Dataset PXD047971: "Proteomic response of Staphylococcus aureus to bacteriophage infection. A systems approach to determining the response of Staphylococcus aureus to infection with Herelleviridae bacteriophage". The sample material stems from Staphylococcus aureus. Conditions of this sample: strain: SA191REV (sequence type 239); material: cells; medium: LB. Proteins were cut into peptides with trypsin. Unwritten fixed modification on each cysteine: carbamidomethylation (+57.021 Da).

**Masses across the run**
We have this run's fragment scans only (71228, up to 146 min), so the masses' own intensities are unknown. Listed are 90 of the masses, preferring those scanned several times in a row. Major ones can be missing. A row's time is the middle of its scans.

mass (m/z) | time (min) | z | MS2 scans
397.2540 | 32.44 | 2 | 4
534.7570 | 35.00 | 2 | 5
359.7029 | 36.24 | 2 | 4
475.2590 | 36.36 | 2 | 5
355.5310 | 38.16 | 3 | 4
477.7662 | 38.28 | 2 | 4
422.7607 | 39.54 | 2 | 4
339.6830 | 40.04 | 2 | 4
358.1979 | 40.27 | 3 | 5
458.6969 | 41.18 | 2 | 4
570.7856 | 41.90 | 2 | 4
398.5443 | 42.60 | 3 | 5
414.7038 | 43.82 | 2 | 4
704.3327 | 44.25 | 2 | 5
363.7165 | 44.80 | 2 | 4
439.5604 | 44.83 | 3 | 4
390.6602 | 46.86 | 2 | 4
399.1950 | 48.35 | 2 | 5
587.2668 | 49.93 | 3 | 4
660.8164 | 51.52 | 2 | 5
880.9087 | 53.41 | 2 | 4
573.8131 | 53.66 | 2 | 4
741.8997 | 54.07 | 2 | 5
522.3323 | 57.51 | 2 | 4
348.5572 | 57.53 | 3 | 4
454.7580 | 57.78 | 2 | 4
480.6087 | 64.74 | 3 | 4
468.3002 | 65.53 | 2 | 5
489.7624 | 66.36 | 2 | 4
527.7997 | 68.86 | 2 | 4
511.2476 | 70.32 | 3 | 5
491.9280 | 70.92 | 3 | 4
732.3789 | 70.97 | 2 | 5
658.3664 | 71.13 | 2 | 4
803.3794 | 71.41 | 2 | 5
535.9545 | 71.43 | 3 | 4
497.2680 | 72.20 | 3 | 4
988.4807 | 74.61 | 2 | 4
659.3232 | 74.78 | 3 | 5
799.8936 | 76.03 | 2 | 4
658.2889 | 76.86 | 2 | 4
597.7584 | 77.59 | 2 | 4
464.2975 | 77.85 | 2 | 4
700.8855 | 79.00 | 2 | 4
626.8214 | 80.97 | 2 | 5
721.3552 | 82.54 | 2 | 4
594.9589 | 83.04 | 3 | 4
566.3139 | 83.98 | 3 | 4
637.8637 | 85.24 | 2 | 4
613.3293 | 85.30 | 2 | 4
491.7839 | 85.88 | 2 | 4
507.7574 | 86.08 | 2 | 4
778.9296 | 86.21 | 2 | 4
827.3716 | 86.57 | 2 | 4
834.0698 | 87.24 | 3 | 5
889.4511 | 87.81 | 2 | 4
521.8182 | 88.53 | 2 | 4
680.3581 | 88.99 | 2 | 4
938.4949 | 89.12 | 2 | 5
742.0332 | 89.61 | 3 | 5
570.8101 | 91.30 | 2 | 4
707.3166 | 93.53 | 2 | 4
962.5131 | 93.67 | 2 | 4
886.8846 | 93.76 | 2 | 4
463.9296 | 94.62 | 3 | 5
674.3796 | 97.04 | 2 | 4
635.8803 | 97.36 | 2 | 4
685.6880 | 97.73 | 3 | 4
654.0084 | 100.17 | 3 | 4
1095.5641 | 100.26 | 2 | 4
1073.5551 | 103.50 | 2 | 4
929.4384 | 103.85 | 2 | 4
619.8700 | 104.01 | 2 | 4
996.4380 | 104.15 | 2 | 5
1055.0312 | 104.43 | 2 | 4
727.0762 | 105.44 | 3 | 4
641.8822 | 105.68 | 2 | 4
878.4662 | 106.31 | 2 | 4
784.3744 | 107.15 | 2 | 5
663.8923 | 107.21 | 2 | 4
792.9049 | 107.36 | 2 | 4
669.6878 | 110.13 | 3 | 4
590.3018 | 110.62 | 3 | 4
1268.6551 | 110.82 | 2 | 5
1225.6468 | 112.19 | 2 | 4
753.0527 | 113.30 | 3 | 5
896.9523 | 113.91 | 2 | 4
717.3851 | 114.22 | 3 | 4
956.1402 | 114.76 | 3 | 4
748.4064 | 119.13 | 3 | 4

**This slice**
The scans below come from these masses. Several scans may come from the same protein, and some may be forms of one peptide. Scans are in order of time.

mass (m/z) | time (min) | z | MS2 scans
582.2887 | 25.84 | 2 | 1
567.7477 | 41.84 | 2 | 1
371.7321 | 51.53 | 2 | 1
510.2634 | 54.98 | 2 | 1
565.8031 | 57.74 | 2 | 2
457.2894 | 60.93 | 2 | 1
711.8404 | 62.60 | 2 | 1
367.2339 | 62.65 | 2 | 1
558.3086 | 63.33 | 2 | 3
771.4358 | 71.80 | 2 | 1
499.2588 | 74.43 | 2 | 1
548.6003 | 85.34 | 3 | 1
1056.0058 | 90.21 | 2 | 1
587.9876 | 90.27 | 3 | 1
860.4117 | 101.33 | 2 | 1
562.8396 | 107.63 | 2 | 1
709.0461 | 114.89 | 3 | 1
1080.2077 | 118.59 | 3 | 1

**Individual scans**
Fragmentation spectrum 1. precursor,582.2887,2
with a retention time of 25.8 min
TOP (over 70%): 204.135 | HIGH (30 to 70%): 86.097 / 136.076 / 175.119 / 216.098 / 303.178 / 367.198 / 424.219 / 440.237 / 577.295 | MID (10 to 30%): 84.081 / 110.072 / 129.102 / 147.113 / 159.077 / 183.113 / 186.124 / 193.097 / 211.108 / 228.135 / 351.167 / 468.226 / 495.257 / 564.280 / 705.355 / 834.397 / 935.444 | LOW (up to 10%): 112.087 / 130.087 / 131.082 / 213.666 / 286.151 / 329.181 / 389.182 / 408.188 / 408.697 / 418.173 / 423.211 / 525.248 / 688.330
Putative IDs:
- LNTEQHHQR isolated at M+1 - 99%
Protein: tRNA (Adenine-N(1))-methyltransferase (D7S40_03850, A0A641ADB8)
Interpreted peaks:
86.097 → imm L/I
110.072 → imm H
112.087 → imm R-NH3
175.119 → y1
211.108 → b2-NH3
216.098 → NT internal
228.135 → b2
286.151 → y2-NH3
303.178 → y2
329.181 → b3
408.697 → y6-H2O 2+
423.211 → y3-NH3
440.237 → y3
468.226 → y7 2+
525.248 → y8 2+
577.295 → y4
688.330 → y5-NH3
705.355 → y5
834.397 → y6
935.444 → y7

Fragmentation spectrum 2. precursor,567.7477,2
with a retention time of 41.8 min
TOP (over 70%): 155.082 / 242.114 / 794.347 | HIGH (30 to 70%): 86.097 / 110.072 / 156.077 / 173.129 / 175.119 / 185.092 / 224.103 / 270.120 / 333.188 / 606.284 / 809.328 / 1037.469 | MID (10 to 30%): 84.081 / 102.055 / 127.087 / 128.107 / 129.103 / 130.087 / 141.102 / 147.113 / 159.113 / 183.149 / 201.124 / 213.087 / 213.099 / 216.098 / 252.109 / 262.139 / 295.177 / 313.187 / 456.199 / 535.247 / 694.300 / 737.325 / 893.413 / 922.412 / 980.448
Putative IDs:
- DPLDSEESSR - 90%
Protein: Magnesium transporter CorA (QU38_07630, A0AA40JMW1)
Interpreted peaks:
86.097 → imm L/I
102.055 → imm E
175.119 → y1
185.092 → a2
213.087 → b2
694.300 → y6
809.328 → y7
922.412 → y8

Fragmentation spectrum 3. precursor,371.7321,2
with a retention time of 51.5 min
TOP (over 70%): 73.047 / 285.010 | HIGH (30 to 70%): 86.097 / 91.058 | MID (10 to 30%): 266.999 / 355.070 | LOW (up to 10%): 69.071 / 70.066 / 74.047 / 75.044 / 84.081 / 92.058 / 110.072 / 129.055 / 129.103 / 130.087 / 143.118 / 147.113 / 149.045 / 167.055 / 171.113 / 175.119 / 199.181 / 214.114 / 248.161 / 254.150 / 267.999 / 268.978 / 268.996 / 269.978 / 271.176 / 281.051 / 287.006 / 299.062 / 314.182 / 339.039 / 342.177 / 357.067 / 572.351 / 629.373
Putative IDs:
- LGGGGLIR - 98%
Protein: ABC transporter (yigZ, X5DRY1)
Interpreted peaks:
86.097 → imm L/I
143.118 → a2
171.113 → b2
175.119 → y1
271.176 → y2-NH3
314.182 → a5
342.177 → b5
572.351 → y6
629.373 → y7

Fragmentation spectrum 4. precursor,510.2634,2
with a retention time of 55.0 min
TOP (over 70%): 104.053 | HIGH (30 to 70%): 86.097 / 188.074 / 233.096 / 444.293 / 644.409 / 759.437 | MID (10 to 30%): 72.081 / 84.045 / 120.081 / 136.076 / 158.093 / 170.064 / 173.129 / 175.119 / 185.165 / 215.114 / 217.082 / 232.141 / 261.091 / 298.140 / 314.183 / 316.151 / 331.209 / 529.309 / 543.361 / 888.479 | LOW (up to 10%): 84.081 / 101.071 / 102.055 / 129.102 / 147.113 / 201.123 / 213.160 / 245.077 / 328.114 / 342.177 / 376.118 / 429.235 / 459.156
Putative IDs:
- MEDTVIVGR - 99%
Protein: Putative TrmH family tRNA/rRNA methyltransferase (SAV0531, Q99W72)
Interpreted peaks:
72.081 → imm V
84.045 → imm E-H2O
86.097 → imm L/I
102.055 → imm E
104.053 → imm M
158.093 → y1-NH3
173.129 → TV-CO internal
175.119 → y1
185.165 → VI-CO internal
201.123 → TV internal
213.160 → VI internal
215.114 → y2-NH3
217.082 → DT internal
232.141 → y2
233.096 → a2
245.077 → ED internal
261.091 → b2
298.140 → DTV-H2O internal
314.183 → y3-NH3
316.151 → DTV internal
331.209 → y3
376.118 → b3
429.235 → DTVI internal
444.293 → y4
459.156 → b4-H2O
543.361 → y5
644.409 → y6
759.437 → y7
888.479 → y8

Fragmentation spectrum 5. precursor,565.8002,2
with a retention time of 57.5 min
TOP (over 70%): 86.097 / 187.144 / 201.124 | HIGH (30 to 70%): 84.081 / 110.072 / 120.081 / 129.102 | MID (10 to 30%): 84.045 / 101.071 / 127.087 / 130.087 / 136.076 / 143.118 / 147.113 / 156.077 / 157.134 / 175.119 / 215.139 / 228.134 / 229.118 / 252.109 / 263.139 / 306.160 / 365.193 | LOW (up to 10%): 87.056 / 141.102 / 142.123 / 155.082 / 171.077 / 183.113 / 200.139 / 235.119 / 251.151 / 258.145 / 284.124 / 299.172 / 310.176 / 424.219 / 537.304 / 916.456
Putative IDs:
- TIGPEMNIQK - 40%
- DIINHLNYK isolated at M+1 - 10%
The evidence is split between these peptides.
Protein: ABC transporter (yigZ, X5DRY1), if the peptide is right
Interpreted peaks (first sequence):
84.045 → imm E-H2O
84.081 → imm K-NH3
86.097 → imm L/I
87.056 → imm N
101.071 → imm Q
129.102 → y1-H2O
130.087 → y1-NH3
147.113 → y1
187.144 → a2
215.139 → b2
258.145 → y2-NH3
284.124 → GPE internal
916.456 → y8

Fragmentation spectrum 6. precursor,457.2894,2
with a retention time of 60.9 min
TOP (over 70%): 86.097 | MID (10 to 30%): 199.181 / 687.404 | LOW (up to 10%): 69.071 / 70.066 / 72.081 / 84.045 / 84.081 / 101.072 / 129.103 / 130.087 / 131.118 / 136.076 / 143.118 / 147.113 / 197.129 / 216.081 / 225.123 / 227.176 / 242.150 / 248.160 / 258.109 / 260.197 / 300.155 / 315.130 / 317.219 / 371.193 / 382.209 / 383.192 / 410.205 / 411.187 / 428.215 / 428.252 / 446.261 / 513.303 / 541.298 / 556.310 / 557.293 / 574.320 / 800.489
Putative IDs:
- ILIQEGIK - 99%
Protein: Putative TrmH family tRNA/rRNA methyltransferase (SAV0531, Q99W72)
Interpreted peaks:
84.045 → imm E-H2O
84.081 → imm K-NH3
86.097 → imm L/I
101.072 → imm Q
129.103 → y1-H2O
130.087 → y1-NH3
147.113 → y1
199.181 → a2
227.176 → b2
242.150 → IQ internal
258.109 → QE internal
260.197 → y2
300.155 → EGI internal
315.130 → QEG internal
317.219 → y3
371.193 → IQE internal
428.215 → IQEG internal
428.252 → y4-H2O
446.261 → y4
556.310 → y5-H2O
557.293 → y5-NH3
574.320 → y5
687.404 → y6
800.489 → y7

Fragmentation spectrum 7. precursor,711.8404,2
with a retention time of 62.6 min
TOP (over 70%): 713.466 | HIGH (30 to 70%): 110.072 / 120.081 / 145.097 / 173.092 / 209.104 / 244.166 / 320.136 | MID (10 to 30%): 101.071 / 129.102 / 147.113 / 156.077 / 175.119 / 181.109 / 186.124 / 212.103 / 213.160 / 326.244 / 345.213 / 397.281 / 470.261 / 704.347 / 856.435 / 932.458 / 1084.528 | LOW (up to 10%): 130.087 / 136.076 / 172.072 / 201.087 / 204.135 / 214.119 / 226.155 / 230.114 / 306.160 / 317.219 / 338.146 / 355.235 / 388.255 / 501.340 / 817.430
Putative IDs:
- TAGNFDLTEETPK - 99%
Protein: ABC transporter (yigZ, X5DRY1)
Interpreted peaks:
120.081 → imm F
129.102 → y1-H2O
130.087 → y1-NH3
145.097 → a2
147.113 → y1
173.092 → b2
212.103 → b3-H2O
226.155 → y2-H2O
230.114 → b3
244.166 → y2
345.213 → y3
704.347 → y6
817.430 → y7
932.458 → y8

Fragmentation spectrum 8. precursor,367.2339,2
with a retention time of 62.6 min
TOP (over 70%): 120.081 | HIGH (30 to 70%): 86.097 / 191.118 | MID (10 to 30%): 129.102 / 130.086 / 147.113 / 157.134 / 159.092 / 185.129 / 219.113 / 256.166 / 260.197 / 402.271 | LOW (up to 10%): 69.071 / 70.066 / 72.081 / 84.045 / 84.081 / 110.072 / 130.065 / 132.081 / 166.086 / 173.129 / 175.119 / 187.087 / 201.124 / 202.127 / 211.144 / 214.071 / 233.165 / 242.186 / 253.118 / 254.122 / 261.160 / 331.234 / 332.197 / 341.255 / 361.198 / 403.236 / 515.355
Putative IDs:
- AFIAAIK - 99%
Protein: ABC transporter (yigZ, X5DRY1)
Interpreted peaks:
84.081 → imm K-NH3
86.097 → imm L/I
120.081 → imm F
129.102 → y1-H2O
130.086 → y1-NH3
147.113 → y1
157.134 → IA-CO internal
185.129 → IA internal
191.118 → a2
219.113 → b2
233.165 → FI-CO internal
242.186 → y2-H2O
256.166 → IAA internal
260.197 → y2
261.160 → FI internal
331.234 → y3
332.197 → b3
402.271 → y4
403.236 → b4
515.355 → y5

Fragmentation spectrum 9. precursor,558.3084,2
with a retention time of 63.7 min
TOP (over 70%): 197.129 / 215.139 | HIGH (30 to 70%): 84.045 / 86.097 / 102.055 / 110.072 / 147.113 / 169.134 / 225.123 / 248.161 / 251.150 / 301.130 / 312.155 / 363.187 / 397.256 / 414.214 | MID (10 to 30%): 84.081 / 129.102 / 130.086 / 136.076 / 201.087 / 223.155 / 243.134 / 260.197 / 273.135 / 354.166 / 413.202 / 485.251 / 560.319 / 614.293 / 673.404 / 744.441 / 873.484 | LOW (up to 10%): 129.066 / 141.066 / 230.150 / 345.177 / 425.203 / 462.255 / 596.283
Putative IDs:
- ELEALYHIK - 99%
Protein: tRNA (Adenine-N(1))-methyltransferase (D7S40_03850, A0A641ADB8)
Interpreted peaks:
84.045 → imm E-H2O
84.081 → imm K-NH3
86.097 → imm L/I
102.055 → a1
110.072 → imm H
129.102 → y1-H2O
130.086 → y1-NH3
136.076 → imm Y
147.113 → y1
201.087 → EA internal
215.139 → a2
223.155 → HI-CO internal
225.123 → b2-H2O
243.134 → b2
251.150 → HI internal
260.197 → y2
273.135 → YH-CO internal
301.130 → YH internal
354.166 → b3-H2O
397.256 → y3
414.214 → LYH internal
425.203 → b4-H2O
485.251 → b8 2+
560.319 → y4
673.404 → y5
744.441 → y6
873.484 → y7

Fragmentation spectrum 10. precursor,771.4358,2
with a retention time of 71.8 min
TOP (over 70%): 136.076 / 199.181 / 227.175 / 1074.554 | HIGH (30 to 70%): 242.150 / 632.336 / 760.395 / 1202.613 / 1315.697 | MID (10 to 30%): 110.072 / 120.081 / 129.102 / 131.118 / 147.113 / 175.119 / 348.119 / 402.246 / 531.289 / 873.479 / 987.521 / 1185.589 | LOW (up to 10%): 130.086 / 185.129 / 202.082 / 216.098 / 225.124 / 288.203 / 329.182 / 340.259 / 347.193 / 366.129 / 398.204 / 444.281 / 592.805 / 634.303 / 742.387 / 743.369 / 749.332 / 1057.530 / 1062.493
Putative IDs:
- LILQSNIQTENLR - 99%
Protein: tRNA (Adenine-N(1))-methyltransferase (D7S40_03850, A0A641ADB8)
Interpreted peaks:
175.119 → y1
199.181 → a2
202.082 → SN internal
216.098 → QS internal
227.175 → b2
242.150 → LQ internal
288.203 → y2
329.182 → LQS internal
340.259 → b3
402.246 → y3
531.289 → y4
592.805 → y10-H2O 2+
632.336 → y5
742.387 → y6-H2O
743.369 → y6-NH3
760.395 → y6
873.479 → y7
987.521 → y8
1057.530 → y9-NH3
1074.554 → y9
1185.589 → y10-NH3
1202.613 → y10
1315.697 → y11

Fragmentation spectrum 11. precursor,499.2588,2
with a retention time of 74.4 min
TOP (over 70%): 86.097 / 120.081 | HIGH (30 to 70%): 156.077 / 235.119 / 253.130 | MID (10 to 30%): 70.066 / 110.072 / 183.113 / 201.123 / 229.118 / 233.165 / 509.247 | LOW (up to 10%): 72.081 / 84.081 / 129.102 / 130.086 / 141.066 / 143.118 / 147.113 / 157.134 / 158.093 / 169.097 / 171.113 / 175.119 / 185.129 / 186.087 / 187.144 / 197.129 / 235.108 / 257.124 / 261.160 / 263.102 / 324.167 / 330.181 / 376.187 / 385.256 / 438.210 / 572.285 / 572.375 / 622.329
Putative IDs:
- LDFLANAPH - 99%
Protein: Putative TrmH family tRNA/rRNA methyltransferase (SAV0531, Q99W72)
Interpreted peaks:
70.066 → imm P
86.097 → imm L/I
110.072 → imm H
120.081 → imm F
156.077 → y1
157.134 → LA-CO internal
158.093 → AN-CO internal
169.097 → AP internal
185.129 → LA internal
186.087 → AN internal
201.123 → a2
229.118 → b2
233.165 → FL-CO internal
235.108 → DF-CO internal
235.119 → y2-H2O
253.130 → y2
257.124 → ANA internal
261.160 → FL internal
263.102 → DF internal
324.167 → y3
376.187 → b3
438.210 → y4
509.247 → y5
622.329 → y6

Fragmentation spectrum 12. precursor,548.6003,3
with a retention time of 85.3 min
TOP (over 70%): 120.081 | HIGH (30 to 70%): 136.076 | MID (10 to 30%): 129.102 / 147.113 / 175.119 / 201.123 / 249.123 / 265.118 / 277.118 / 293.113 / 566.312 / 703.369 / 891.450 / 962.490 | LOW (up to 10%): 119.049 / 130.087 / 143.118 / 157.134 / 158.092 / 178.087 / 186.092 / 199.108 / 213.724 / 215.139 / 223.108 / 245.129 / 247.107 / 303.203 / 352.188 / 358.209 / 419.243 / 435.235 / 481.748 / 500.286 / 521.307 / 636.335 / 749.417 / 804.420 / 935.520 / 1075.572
Putative IDs:
- FEYELASTHFMLR - 99%
Protein: ABC transporter (yigZ, X5DRY1)
Interpreted peaks:
120.081 → imm F
136.076 → imm Y
158.092 → y1-NH3
175.119 → y1
249.123 → a2
265.118 → EY-CO internal
277.118 → b2
293.113 → EY internal
352.188 → y5 2+
419.243 → y3
481.748 → y8 2+
566.312 → y4
703.369 → y5
804.420 → y6
891.450 → y7
962.490 → y8
1075.572 → y9

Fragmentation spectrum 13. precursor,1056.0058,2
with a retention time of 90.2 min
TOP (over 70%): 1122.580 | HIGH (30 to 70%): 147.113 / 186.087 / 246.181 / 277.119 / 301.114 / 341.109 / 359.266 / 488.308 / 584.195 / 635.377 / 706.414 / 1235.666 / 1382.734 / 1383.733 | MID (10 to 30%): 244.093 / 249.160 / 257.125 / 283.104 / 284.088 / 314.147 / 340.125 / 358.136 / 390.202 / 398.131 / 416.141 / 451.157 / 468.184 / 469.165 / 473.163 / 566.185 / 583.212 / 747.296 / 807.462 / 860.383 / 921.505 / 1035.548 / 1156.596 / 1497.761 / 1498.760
Putative IDs: unknown

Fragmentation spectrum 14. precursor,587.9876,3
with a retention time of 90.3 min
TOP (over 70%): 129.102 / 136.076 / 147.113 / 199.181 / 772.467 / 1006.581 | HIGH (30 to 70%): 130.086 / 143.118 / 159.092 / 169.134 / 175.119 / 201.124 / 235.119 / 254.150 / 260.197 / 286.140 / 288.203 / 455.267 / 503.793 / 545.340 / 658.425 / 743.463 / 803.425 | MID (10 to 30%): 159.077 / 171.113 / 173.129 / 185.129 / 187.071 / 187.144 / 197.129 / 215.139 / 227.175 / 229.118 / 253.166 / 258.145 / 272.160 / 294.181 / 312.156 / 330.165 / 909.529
Putative IDs:
- ILDGLEDPHNLGSILR - 99%
Protein: Putative TrmH family tRNA/rRNA methyltransferase (SAV0531, Q99W72)
Interpreted peaks:
175.119 → y1
199.181 → a2
227.175 → b2
258.145 → LGS internal
286.140 → LDG internal
288.203 → y2
455.267 → y8 2+
503.793 → y9 2+
545.340 → y5
658.425 → y6
772.467 → y7
909.529 → y8
1006.581 → y9

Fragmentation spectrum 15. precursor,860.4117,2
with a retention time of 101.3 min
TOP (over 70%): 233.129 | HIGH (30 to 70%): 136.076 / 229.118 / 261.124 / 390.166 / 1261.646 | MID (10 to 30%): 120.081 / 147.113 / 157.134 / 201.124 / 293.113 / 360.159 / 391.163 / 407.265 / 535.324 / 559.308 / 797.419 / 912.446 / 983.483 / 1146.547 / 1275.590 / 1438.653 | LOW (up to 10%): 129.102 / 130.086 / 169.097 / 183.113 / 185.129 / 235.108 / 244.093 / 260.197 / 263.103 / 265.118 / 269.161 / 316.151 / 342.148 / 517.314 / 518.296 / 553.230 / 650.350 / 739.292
Putative IDs:
- IAPYEYADFDQFLK - 90%
Protein: Putative TrmH family tRNA/rRNA methyltransferase (SAV0531, Q99W72)
Interpreted peaks:
120.081 → imm F
129.102 → y1-H2O
130.086 → y1-NH3
136.076 → imm Y
147.113 → y1
157.134 → a2
185.129 → b2
260.197 → y2
390.166 → PYE internal
391.163 → FDQ internal
407.265 → y3
517.314 → y4-H2O
518.296 → y4-NH3
535.324 → y4
553.230 → PYEY internal
650.350 → y5
739.292 → PYEYAD internal
797.419 → y6
912.446 → y7
983.483 → y8
1146.547 → y9
1275.590 → y10
1438.653 → y11

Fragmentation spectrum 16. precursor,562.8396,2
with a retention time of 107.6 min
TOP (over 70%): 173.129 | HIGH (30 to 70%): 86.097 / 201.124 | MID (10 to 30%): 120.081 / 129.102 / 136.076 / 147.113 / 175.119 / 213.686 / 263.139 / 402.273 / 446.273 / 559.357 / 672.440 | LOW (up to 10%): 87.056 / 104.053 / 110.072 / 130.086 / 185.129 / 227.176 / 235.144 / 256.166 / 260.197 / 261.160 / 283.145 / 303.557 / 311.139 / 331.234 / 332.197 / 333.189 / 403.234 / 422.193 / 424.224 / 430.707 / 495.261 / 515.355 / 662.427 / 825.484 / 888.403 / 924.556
Putative IDs:
- SLVYFLAALK - 99%
Protein: Magnesium transporter CorA (QU38_07630, A0AA40JMW1)
Interpreted peaks:
86.097 → imm L/I
120.081 → imm F
129.102 → y1-H2O
130.086 → y1-NH3
136.076 → imm Y
147.113 → y1
173.129 → a2
185.129 → LA internal
201.124 → b2
235.144 → VY-CO internal
256.166 → LAA internal
260.197 → y2
261.160 → FL internal
263.139 → VY internal
283.145 → YF-CO internal
311.139 → YF internal
331.234 → y3
332.197 → FLA internal
402.273 → y4
403.234 → FLAA internal
424.224 → YFL internal
495.261 → YFLA internal
515.355 → y5
662.427 → y6
825.484 → y7
924.556 → y8

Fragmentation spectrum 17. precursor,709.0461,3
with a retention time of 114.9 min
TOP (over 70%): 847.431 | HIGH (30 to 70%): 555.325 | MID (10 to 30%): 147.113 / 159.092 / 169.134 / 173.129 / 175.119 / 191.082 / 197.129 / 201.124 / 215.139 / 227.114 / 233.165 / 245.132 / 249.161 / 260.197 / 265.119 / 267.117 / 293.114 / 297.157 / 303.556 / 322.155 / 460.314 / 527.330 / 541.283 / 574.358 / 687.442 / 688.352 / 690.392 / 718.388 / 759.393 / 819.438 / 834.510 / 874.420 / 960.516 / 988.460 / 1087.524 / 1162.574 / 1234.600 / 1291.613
Putative IDs:
- SRPTIYEISDEFLNSIIK - 99%
Protein: Fido domain-containing protein (EQ90_02130, A0A2C9TPI7)
Interpreted peaks:
147.113 → y1
173.129 → IS-CO internal
197.129 → TI-H2O internal
201.124 → IS internal
215.139 → TI internal
227.114 → b2-NH3
260.197 → y2
265.119 → YE-CO internal
293.114 → YE internal
460.314 → y4
527.330 → a5
555.325 → b5
574.358 → y5
687.442 → y6
690.392 → a6
718.388 → b6
819.438 → a7
834.510 → y7
847.431 → b7
960.516 → b8
1162.574 → b10
1291.613 → b11
Looks chimeric with: YWASLGDVFVNDAFGTAHR [z=3] - y1 175.119, y5 541.283, y6 688.352, y7 759.393, y8 874.420, y9 988.460, y10 1087.524, y11 1234.600

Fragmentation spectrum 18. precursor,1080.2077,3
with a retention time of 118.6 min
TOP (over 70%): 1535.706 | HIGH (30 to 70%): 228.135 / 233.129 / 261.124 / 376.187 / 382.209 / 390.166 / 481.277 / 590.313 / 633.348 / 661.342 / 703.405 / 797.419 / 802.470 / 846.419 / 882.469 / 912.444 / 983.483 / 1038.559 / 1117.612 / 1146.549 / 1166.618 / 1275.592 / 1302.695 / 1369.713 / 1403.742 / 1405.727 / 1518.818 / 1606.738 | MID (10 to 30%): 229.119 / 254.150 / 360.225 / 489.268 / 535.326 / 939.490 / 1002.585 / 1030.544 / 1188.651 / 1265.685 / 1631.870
Putative IDs:
- LDFLANAPHQGVAALIAPYEYADFDQFLK isolated at M+1 - 90%
Protein: Putative TrmH family tRNA/rRNA methyltransferase (SAV0531, Q99W72)
Interpreted peaks:
228.135 → GVA internal
229.119 → b2
376.187 → b3
390.166 → PYE internal
489.268 → b4
535.326 → y4
797.419 → y6
912.444 → y7
983.483 → y8
1146.549 → y9
1275.592 → y10
1405.727 → b14
1518.818 → b15
1535.706 → y12
1606.738 → y13

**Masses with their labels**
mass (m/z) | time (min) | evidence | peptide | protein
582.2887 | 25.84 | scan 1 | LNTEQHHQR isolated at M+1 | tRNA (Adenine-N(1))-methyltransferase (A0A641ADB8)
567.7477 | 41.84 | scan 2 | DPLDSEESSR | Magnesium transporter CorA (A0AA40JMW1)
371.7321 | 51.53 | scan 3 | LGGGGLIR | yigZ
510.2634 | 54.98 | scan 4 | MEDTVIVGR | SAV0531
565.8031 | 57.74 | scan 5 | TIGPEMNIQK (only a guess) | yigZ, if the peptide is right
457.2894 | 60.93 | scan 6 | ILIQEGIK | SAV0531
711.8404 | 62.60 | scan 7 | TAGNFDLTEETPK | yigZ
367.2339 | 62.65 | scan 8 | AFIAAIK | yigZ
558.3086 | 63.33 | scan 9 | ELEALYHIK | tRNA (Adenine-N(1))-methyltransferase (A0A641ADB8)
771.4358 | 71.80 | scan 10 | LILQSNIQTENLR | tRNA (Adenine-N(1))-methyltransferase (A0A641ADB8)
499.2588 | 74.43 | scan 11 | LDFLANAPH | SAV0531
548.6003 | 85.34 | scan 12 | FEYELASTHFMLR | yigZ
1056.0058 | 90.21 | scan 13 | unknown | -
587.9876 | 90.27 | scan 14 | ILDGLEDPHNLGSILR | SAV0531
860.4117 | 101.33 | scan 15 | IAPYEYADFDQFLK | SAV0531
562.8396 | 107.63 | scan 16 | SLVYFLAALK | Magnesium transporter CorA (A0AA40JMW1)
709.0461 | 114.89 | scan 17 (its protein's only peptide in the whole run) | SRPTIYEISDEFLNSIIK | Fido domain-containing protein (A0A2C9TPI7) (rests on one peptide)
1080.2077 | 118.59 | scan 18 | LDFLANAPHQGVAALIAPYEYADFDQFLK isolated at M+1 | SAV0531

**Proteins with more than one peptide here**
- Scans 1, 9 and 10: 3 peptides of tRNA (Adenine-N(1))-methyltransferase (D7S40_03850, A0A641ADB8). These scans cover residues 116-128, 191-199 and 202-210 of its 225 residues.
- Scans 2 and 16: 2 peptides of Magnesium transporter CorA (QU38_07630, A0AA40JMW1). These scans cover residues 53-62 and 180-189 of its 314 residues.
- Scans 3, 7, 8 and 12: 4 peptides of ABC transporter (yigZ, X5DRY1). These scans cover residues 38-44, 107-114, 150-162 and 192-204 of its 213 residues. Scan 5 may belong here too.
- Scans 4, 6, 11, 14, 15 and 18: 6 peptides of Putative TrmH family tRNA/rRNA methyltransferase (SAV0531, Q99W72). These scans cover residues 1-9, 25-32, 58-86 and 99-114 of its 248 residues.